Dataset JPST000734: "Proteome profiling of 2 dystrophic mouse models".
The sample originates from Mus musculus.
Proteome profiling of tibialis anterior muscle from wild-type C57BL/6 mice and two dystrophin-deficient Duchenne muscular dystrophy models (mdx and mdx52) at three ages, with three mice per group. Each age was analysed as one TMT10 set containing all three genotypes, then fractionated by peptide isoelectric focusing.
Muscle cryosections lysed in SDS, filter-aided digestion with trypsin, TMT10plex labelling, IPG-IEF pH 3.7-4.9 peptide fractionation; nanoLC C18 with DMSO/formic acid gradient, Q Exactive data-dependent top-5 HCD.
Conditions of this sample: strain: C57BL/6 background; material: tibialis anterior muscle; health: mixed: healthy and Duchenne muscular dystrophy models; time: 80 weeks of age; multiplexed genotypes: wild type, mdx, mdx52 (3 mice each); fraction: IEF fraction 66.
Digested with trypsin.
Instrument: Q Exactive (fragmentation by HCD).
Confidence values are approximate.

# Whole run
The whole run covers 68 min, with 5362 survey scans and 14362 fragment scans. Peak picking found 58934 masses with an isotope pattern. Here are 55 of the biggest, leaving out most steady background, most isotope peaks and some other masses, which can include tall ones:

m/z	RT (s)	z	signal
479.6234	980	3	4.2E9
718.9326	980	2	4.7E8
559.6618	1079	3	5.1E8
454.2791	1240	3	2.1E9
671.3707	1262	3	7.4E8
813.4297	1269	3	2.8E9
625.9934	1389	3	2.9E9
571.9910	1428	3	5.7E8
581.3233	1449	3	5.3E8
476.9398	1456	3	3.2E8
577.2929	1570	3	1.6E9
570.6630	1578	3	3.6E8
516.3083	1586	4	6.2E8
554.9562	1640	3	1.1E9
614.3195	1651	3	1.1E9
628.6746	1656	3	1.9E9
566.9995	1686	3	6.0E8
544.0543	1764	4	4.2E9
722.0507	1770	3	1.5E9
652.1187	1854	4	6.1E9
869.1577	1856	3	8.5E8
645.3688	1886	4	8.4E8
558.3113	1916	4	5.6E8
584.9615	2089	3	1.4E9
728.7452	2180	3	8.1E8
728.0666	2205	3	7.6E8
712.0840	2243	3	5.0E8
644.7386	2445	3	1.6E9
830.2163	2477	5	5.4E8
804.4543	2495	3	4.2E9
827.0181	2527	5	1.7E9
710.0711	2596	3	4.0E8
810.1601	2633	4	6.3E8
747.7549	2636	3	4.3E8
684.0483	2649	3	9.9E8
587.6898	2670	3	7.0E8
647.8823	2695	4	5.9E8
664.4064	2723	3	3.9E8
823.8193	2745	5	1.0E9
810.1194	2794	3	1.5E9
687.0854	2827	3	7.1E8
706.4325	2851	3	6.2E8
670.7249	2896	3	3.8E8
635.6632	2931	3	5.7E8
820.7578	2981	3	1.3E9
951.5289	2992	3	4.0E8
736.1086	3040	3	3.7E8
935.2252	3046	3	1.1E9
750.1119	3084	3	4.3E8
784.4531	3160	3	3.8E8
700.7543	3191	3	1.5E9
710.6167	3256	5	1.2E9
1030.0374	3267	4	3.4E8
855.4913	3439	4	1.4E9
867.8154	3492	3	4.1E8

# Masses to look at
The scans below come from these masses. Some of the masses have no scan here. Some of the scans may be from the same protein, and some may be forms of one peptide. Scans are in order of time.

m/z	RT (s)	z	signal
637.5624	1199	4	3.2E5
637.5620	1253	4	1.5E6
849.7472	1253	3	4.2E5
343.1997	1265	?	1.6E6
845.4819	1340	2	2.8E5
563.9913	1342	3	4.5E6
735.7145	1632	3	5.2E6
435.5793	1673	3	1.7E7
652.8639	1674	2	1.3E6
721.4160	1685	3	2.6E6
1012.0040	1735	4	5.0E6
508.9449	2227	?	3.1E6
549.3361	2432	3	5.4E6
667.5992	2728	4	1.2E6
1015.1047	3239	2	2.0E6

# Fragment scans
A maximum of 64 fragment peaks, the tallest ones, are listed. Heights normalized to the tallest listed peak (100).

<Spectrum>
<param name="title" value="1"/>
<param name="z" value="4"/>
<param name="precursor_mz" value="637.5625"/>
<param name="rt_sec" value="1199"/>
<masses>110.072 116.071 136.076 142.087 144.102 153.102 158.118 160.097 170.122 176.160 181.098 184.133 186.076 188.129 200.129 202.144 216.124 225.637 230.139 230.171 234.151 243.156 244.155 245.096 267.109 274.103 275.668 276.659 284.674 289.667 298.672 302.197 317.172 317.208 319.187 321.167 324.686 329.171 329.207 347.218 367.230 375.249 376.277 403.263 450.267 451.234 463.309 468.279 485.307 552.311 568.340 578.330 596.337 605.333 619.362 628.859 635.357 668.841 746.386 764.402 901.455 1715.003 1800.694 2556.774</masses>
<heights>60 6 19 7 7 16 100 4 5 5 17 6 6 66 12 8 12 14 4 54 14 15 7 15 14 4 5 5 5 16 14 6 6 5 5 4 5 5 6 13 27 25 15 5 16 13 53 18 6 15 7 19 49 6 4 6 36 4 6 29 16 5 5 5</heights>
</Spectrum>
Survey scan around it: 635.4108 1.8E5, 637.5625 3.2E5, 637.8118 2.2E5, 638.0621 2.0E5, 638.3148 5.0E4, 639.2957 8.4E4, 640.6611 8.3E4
Proposed sequence: [TMT6plex]-HTQPM[Oxidation]EQN[Deamidated]GTYLHEGDSK[TMT6plex]
Match probability: 85%
Could also be: none found
What each peak is: 376.277 [y1], 463.309 [y2], 635.357 [y4], 764.402 [y5], 901.455 [y6], 451.234 [y6++], 367.230 [b1], 468.279 [b2], 596.337 [b3], 298.672 [b3++], 746.386 [y5-H2O], 450.267 [b2-H2O], 225.637 [b2-H2O++], 568.340 [a3], 245.096 [internal-PM[Oxidation]], 267.109 [internal-HE], 274.103 [internal-N[Deamidated]GT], 110.072 [imm H], 136.076 [imm Y], 230.171 [cleaved tag]

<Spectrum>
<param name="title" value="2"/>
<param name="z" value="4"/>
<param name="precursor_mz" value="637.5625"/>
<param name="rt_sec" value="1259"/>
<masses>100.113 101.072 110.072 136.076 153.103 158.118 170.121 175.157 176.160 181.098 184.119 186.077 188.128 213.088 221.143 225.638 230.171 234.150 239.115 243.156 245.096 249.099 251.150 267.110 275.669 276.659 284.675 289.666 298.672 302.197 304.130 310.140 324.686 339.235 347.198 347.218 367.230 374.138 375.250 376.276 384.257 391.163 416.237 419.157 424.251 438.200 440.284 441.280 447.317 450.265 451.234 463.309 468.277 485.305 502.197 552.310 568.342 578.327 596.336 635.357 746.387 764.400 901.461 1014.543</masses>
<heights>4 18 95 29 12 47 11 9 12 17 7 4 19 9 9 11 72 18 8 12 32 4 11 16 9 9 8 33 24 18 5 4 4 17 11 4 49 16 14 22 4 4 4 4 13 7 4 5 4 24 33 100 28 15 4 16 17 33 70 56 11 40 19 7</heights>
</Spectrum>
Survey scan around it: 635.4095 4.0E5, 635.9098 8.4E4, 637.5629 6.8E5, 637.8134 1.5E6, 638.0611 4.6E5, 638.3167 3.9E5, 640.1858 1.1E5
The same precursor as scan 1. Recurring here: scan 1's b3, b3++, y1, y2, y4, y5, y6 and y6++.
Proposed sequence: [TMT6plex]-HTQPM[Oxidation]EQN[Deamidated]GTYLHEGDSK[TMT6plex]
Match probability: 85%
Could also be: none found
What each peak is: 376.276 [y1], 463.309 [y2], 635.357 [y4], 764.400 [y5], 901.461 [y6], 451.234 [y6++], 1014.543 [y7], 367.230 [b1], 184.119 [b1++], 468.277 [b2], 596.336 [b3], 298.672 [b3++], 347.198 [b4++], 746.387 [y5-H2O], 450.265 [b2-H2O], 225.638 [b2-H2O++], 339.235 [a1], 440.284 [a2], 568.342 [a3], 239.115 [internal-HE-CO], 245.096 [internal-PM[Oxidation]], 249.099 [internal-HE-H2O], 251.150 [internal-LH], 267.110 [internal-HE], 374.138 [internal-PM[Oxidation]E], 502.197 [internal-QPM[Oxidation]E], 101.072 [imm Q], 110.072 [imm H], 136.076 [imm Y], 230.171 [cleaved tag]

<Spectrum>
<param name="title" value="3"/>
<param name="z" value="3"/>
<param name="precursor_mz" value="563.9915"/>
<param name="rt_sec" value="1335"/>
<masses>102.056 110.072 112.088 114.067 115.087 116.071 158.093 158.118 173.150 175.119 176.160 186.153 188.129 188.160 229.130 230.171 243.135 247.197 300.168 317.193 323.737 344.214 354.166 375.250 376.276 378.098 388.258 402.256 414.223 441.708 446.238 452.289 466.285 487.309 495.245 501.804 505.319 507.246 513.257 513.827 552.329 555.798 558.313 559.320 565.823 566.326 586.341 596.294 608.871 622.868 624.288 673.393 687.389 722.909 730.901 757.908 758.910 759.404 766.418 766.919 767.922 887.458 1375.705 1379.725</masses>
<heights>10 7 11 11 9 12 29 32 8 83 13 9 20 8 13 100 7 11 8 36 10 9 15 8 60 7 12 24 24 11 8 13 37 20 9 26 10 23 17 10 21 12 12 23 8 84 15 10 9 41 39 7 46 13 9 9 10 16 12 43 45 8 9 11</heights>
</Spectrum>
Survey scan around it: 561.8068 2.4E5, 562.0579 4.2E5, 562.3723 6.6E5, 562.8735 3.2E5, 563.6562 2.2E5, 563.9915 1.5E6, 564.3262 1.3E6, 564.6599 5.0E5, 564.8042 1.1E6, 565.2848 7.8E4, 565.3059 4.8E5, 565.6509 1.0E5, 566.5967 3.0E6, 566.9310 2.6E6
Proposed sequence: [TMT6plex]-SK[TMT6plex]EQAELEAAR
Match probability: 99%
Could also be: none found
What each peak is: 175.119 [y1], 317.193 [y3], 446.238 [y4], 559.320 [y5], 759.404 [y7], 887.458 [y8], 402.256 [b3++], 466.285 [b4++], 501.804 [b5++], 566.326 [b6++], 622.868 [b7++], 687.389 [b8++], 722.909 [b9++], 158.093 [y1-NH3], 229.130 [y2-NH3], 300.168 [y3-NH3], 558.313 [prec-NH3+++], 102.056 [imm E], 112.088 [imm R-NH3], 230.171 [cleaved tag]

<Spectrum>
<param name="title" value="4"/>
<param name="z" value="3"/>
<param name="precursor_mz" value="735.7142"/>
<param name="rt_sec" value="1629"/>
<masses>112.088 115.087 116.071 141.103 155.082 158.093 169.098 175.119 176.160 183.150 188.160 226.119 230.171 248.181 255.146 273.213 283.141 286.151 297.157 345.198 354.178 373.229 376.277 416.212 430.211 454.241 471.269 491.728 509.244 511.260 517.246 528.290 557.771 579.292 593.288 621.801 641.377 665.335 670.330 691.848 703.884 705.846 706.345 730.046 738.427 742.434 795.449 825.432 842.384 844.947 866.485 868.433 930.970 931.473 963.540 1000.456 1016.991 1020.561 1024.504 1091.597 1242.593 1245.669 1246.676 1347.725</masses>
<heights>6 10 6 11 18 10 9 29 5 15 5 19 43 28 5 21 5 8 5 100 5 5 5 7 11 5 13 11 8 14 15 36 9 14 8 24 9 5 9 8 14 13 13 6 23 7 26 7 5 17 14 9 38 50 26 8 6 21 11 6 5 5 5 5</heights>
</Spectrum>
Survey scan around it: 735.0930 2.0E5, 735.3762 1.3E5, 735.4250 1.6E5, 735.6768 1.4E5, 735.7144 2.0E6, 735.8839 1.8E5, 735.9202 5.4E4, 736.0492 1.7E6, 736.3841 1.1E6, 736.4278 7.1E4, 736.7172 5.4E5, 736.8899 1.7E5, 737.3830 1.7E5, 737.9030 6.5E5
Proposed sequence: [TMT6plex]-N[Deamidated]GDRGETGPAGPAGPIGPAGAR
Match probability: 99%
Could also be: none found
What each peak is: 175.119 [y1], 471.269 [y5], 528.290 [y6], 641.377 [y7], 738.427 [y8], 795.449 [y9], 866.485 [y10], 963.540 [y11], 1020.561 [y12], 1091.597 [y13], 1245.669 [y15], 844.947 [y19++], 930.970 [y21++], 345.198 [b1], 517.246 [b3], 430.211 [b6++], 509.244 [b8++], 557.771 [b9++], 593.288 [b10++], 1242.593 [b11], 621.801 [b11++], 670.330 [b12++], 705.846 [b13++], 158.093 [y1-NH3], 286.151 [y3-NH3], 454.241 [y5-NH3], 511.260 [y6-NH3], 842.384 [b6-NH3], 1000.456 [b8-NH3], 141.103 [internal-PA-CO], 155.082 [internal-GP], 169.098 [internal-PA], 226.119 [internal-GPA], 283.141 [internal-GPAG], 297.157 [internal-AGPA], 112.088 [imm R-NH3], 230.171 [cleaved tag], 706.345 [b13++ 13C], 931.473 [y21++ 13C], 1246.676 [y15 13C]

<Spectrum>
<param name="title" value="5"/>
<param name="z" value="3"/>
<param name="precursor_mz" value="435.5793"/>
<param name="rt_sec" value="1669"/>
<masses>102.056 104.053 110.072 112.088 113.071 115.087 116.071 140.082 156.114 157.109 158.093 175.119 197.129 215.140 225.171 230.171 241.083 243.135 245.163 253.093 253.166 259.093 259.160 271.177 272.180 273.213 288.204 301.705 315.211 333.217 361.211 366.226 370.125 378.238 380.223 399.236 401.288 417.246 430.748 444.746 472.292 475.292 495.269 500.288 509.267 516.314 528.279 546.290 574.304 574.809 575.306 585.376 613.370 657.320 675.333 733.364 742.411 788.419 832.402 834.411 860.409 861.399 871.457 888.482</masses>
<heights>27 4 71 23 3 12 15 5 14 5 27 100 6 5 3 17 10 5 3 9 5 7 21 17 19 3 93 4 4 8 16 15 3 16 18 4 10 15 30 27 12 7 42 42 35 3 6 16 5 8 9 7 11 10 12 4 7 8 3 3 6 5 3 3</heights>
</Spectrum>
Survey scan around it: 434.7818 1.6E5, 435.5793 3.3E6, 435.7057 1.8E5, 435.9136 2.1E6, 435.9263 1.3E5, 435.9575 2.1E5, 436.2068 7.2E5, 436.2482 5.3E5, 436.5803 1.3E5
Proposed sequence: [TMT6plex]-MRIEEEIR
Match probability: 99%
Could also be: none found
What each peak is: 175.119 [y1], 288.204 [y2], 417.246 [y3], 546.290 [y4], 675.333 [y5], 788.419 [y6], 361.211 [b1], 259.160 [b2++], 380.223 [b4++], 888.482 [b5], 444.746 [b5++], 509.267 [b6++], 157.109 [y1-H2O], 158.093 [y1-NH3], 271.177 [y2-NH3], 399.236 [y3-H2O], 528.279 [y4-H2O], 657.320 [y5-H2O], 500.288 [b2-NH3], 613.370 [b3-NH3], 742.411 [b4-NH3], 871.457 [b5-NH3], 333.217 [a1], 215.140 [internal-IE-CO], 241.083 [internal-EE-H2O], 243.135 [internal-IE], 259.093 [internal-EE], 102.056 [imm E], 104.053 [imm M], 112.088 [imm R-NH3], 230.171 [cleaved tag]

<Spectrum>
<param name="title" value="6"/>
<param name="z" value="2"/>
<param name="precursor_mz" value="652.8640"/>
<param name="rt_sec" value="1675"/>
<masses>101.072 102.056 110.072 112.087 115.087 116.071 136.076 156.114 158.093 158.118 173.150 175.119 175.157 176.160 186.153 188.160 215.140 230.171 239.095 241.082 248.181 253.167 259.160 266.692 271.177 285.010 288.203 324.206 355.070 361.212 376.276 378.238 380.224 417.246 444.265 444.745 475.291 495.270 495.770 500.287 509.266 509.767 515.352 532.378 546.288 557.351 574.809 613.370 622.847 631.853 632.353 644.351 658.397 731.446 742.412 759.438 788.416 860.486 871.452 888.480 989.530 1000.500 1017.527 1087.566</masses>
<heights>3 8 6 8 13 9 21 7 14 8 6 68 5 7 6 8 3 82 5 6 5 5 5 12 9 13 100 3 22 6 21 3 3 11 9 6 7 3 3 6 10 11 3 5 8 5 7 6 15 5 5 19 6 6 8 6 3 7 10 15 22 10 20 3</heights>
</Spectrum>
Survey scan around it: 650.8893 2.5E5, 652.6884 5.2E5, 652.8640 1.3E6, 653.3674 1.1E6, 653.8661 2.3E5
The same neutral mass as scan 5, in a different charge state and at about the same time. The peaks in common include scan 5's b5, b5++, b6++, y1, y2, y3, y4 and y6.
Proposed sequence: [TMT6plex]-MRIEEEIR
Match probability: 99%
Could also be: none found
What each peak is: 175.119 [y1], 288.203 [y2], 417.246 [y3], 546.288 [y4], 788.416 [y6], 361.212 [b1], 759.438 [b4], 380.224 [b4++], 888.480 [b5], 444.745 [b5++], 1017.527 [b6], 509.266 [b6++], 158.093 [y1-NH3], 271.177 [y2-NH3], 500.287 [b2-NH3], 613.370 [b3-NH3], 742.412 [b4-NH3], 871.452 [b5-NH3], 1000.500 [b6-NH3], 731.446 [a4], 860.486 [a5], 989.530 [a6], 644.351 [prec-NH3++], 102.056 [imm E], 112.087 [imm R-NH3], 230.171 [cleaved tag], 509.767 [b6++ 13C]

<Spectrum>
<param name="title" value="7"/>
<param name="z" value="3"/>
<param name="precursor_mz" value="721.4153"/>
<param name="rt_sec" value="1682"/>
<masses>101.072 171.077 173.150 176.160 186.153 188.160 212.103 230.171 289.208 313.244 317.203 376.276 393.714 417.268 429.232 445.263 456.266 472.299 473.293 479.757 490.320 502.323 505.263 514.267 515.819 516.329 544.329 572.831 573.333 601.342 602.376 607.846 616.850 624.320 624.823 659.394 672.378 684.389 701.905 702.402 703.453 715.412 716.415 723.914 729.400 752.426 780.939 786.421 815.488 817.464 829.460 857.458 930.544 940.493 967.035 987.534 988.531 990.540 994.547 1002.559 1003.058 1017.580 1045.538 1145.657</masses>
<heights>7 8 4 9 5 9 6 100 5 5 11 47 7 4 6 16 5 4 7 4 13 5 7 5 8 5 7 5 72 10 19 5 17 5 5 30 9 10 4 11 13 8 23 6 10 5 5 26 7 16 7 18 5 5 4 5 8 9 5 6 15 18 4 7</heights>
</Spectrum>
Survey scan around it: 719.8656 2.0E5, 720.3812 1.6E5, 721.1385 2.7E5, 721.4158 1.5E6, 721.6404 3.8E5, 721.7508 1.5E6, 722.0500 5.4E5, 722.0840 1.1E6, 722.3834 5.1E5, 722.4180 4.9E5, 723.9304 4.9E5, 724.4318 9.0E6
Proposed sequence: [TMT6plex]-SQVK[TMT6plex]EDSLTGGPEK[TMT6plex]
Match probability: 99%
Could also be: none found
What each peak is: 376.276 [y1], 602.376 [y3], 659.394 [y4], 716.415 [y5], 817.464 [y6], 930.544 [y7], 1017.580 [y8], 317.203 [b1], 445.263 [b2], 544.329 [b3], 515.819 [b5++], 1145.657 [b6], 573.333 [b6++], 616.850 [b7++], 723.914 [b9++], 752.426 [b10++], 780.939 [b11++], 829.460 [b12++], 607.846 [b7-H2O++], 289.208 [a1], 417.268 [a2], 715.412 [prec-H2O+++], 212.103 [internal-GGP], 101.072 [imm Q], 230.171 [cleaved tag]

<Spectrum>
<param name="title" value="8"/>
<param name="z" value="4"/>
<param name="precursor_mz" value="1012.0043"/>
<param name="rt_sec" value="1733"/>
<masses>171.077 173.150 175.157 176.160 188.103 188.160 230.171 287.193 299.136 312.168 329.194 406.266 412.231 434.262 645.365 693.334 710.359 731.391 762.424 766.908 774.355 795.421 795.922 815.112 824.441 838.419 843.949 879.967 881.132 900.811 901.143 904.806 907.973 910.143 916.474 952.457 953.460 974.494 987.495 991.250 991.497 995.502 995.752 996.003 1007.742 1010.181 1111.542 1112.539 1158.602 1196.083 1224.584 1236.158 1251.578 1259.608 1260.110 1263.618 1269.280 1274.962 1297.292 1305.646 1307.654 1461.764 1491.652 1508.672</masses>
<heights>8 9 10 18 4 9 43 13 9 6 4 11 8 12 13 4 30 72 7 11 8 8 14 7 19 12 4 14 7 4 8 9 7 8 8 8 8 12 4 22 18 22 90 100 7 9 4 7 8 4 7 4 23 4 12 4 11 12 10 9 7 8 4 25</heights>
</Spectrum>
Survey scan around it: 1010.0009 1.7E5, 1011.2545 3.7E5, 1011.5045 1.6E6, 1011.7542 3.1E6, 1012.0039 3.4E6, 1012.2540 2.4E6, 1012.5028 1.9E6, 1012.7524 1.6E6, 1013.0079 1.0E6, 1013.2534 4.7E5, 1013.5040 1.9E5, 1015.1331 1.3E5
Proposed sequence: [TMT6plex]-GFSGLDGAK[TMT6plex]GDAGP[Oxidation]AGPK[TMT6plex]GEP[Oxidation]GSP[Oxidation]GENGAP[Oxidation]GQM[Oxidation]GPR
Match probability: 20%
Could also be: [TMT6plex]-GFSGLDGAK[TMT6plex]GDAGPAGP[Oxidation]K[TMT6plex]GEP[Oxidation]GSP[Oxidation]GENGAP[Oxidation]GQM[Oxidation]GPR, probability 20%
These differ only in where the modification sits.
What each peak is for the first candidate: 329.194 [y3], 774.355 [y7], 287.193 [b1], 434.262 [b2], 312.168 [y3-NH3], 412.231 [y4-CH4SO], 710.359 [y7-CH4SO], 838.419 [y9-CH4SO], 952.457 [y10-CH4SO], 1251.578 [y13-CH4SO], 1508.672 [y16-CH4SO], 916.474 [b8-H2O], 843.949 [b14-H2O++], 879.967 [b15-NH3++], 907.973 [b16-H2O++], 406.266 [a2], 996.003 [prec-CH4SO++++], 1007.742 [prec-NH3++++], 230.171 [cleaved tag], 953.460 [y10-CH4SO 13C]

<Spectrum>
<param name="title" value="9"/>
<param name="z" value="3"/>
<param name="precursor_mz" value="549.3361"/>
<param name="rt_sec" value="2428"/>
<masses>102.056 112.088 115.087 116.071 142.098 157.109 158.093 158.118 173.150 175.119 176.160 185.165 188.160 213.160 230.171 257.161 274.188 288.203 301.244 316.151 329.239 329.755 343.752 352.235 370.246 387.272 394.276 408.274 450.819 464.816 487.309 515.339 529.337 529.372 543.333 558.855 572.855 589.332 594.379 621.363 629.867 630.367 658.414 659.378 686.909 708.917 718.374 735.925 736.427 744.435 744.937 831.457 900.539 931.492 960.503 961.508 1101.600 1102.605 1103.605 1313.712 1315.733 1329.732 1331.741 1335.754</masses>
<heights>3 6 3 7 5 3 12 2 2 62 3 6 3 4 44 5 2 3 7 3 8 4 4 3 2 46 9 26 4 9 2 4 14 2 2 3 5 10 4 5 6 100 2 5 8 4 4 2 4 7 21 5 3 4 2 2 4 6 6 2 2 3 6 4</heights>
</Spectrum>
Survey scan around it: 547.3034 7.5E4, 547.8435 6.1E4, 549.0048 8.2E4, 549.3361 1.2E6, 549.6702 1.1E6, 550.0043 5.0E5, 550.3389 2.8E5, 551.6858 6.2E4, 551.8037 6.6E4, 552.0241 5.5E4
Proposed sequence: [TMT6plex]-VK[TMT6plex]ELESDLVR
Match probability: 99%
Could also be: none found
What each peak is: 175.119 [y1], 274.188 [y2], 387.272 [y3], 589.332 [y5], 718.374 [y6], 831.457 [y7], 960.503 [y8], 659.378 [y9++], 329.239 [b1], 343.752 [b2++], 408.274 [b3++], 464.816 [b4++], 529.337 [b5++], 572.855 [b6++], 630.367 [b7++], 686.909 [b8++], 157.109 [y1-H2O], 158.093 [y1-NH3], 257.161 [y2-NH3], 370.246 [y3-NH3], 621.363 [b7-H2O++], 301.244 [a1], 543.333 [prec-H2O+++], 185.165 [internal-LV-CO], 213.160 [internal-LV], 316.151 [internal-SDL], 487.309 [internal-K[TMT6plex]E], 102.056 [imm E], 112.088 [imm R-NH3], 230.171 [cleaved tag], 961.508 [y8 13C]

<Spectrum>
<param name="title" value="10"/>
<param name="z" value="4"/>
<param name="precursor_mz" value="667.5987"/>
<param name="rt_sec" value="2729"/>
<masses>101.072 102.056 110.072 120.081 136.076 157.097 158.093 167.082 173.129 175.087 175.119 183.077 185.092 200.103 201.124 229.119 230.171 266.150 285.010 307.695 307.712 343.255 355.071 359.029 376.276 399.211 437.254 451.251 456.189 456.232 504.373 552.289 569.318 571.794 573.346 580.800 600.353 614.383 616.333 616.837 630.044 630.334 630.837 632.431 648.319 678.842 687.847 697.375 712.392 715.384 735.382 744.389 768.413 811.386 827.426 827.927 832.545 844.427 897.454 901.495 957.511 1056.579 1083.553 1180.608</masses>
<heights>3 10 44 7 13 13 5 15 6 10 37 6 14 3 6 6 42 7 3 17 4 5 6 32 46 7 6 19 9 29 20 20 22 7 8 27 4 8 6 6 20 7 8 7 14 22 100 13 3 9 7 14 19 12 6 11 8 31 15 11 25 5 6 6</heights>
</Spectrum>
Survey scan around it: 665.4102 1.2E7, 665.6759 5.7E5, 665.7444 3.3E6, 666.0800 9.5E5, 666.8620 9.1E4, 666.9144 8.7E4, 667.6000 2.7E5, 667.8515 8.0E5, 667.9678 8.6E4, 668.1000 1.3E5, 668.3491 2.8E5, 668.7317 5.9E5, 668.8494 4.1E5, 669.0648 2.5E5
Proposed sequence: [TMT6plex]-RIDSAEW[Oxidation]GVDLPSVEAQLGSHR
Match probability: 75%
Could also be: none found
What each peak is: 175.119 [y1], 399.211 [y3], 456.232 [y4], 569.318 [y5], 697.375 [y6], 768.413 [y7], 897.454 [y8], 1083.553 [y10], 1180.608 [y11], 614.383 [b3], 307.695 [b3++], 901.495 [b6], 451.251 [b6++], 552.289 [b7++], 580.800 [b8++], 630.334 [b9++], 687.847 [b10++], 744.389 [b11++], 158.093 [y1-NH3], 571.794 [b8-H2O++], 678.842 [b10-H2O++], 735.382 [b11-H2O++], 827.426 [b13-H2O++], 157.097 [internal-GV], 167.082 [internal-PS-H2O], 185.092 [internal-PS], 200.103 [internal-AQ], 201.124 [internal-ID-CO], 229.119 [internal-ID], 101.072 [imm Q], 102.056 [imm E], 110.072 [imm H], 230.171 [cleaved tag], 630.837 [b9++ 13C], 827.927 [b13-H2O++ 13C]

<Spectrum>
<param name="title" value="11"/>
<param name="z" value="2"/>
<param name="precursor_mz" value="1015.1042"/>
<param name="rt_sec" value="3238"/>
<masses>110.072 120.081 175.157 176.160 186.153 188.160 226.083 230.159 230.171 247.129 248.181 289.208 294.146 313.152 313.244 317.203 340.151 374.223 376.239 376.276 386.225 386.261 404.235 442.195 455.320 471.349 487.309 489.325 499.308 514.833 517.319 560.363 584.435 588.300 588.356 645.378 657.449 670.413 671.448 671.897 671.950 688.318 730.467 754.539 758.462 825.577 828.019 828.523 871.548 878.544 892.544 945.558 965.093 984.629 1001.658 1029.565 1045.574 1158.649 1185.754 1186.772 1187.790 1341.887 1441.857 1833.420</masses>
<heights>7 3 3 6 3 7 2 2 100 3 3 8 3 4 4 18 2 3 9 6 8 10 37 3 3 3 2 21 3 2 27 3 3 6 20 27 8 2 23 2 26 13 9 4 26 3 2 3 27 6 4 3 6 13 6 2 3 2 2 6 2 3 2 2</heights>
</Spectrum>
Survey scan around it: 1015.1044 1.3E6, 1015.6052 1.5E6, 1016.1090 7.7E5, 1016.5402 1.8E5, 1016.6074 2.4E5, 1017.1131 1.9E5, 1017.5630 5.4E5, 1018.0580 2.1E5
Proposed sequence: [TMT6plex]-SSIAGLLLK[Succinyl]PTNEK[TMT6plex]
Match probability: 90%
Could also be: none found
What each peak is: 376.276 [y1], 1045.574 [y6], 1158.649 [y7], 1441.857 [y10], 317.203 [b1], 404.235 [b2], 517.319 [b3], 588.356 [b4], 645.378 [b5], 758.462 [b6], 871.548 [b7], 984.629 [b8], 487.309 [y2-H2O], 386.225 [b2-H2O], 499.308 [b3-H2O], 289.208 [a1], 376.239 [a2], 489.325 [a3], 560.363 [a4], 730.467 [a6], 313.152 [internal-PTN], 442.195 [internal-PTNE], 230.171 [cleaved tag]

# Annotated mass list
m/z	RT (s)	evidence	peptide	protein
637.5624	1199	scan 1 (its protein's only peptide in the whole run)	[TMT6plex]-HTQPM[Oxidation]EQN[Deamidated]GTYLHEGDSK[TMT6plex]	Dst (rests on one peptide)
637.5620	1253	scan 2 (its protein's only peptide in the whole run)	[TMT6plex]-HTQPM[Oxidation]EQN[Deamidated]GTYLHEGDSK[TMT6plex]	Dst (rests on one peptide)
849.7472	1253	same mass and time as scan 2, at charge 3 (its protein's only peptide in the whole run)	[TMT6plex]-HTQPM[Oxidation]EQN[Deamidated]GTYLHEGDSK[TMT6plex]	Dst (rests on one peptide)
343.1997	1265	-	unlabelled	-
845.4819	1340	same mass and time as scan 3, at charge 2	[TMT6plex]-SK[TMT6plex]EQAELEAAR	Plec
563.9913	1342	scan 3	[TMT6plex]-SK[TMT6plex]EQAELEAAR	Plec
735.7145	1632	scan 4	[TMT6plex]-N[Deamidated]GDRGETGPAGPAGPIGPAGAR	Col1a1
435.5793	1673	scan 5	[TMT6plex]-MRIEEEIR	Plec
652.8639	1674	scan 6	[TMT6plex]-MRIEEEIR	Plec
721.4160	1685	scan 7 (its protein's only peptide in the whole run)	[TMT6plex]-SQVK[TMT6plex]EDSLTGGPEK[TMT6plex]	Dst (rests on one peptide)
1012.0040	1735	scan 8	[TMT6plex]-GFSGLDGAK[TMT6plex]GDAGP[Oxidation]AGPK[TMT6plex]GEP[Oxidation]GSP[Oxidation]GENGAP[Oxidation]GQM[Oxidation]GPR (only a guess)	Col1a1, if the peptide is right
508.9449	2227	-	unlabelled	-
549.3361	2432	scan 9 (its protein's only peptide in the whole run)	[TMT6plex]-VK[TMT6plex]ELESDLVR	Golga4 (rests on one peptide)
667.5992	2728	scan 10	[TMT6plex]-RIDSAEW[Oxidation]GVDLPSVEAQLGSHR (uncertain)	Plec, if the peptide is right
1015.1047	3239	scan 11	[TMT6plex]-SSIAGLLLK[Succinyl]PTNEK[TMT6plex]	Plec

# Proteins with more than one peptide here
- Scans 1, 2 and 7: 2 peptides of Dystonin (Dst, Q91ZU6). These scans cover residues 2896-2909 and 3726-3743 of its 7393 residues.
- Scans 3, 5, 6 and 11: 3 peptides of Plectin (Plec, Q9QXS1). These scans cover residues 1593-1600, 2106-2116 and 2840-2853 of its 4691 residues. Scan 10 may belong here too.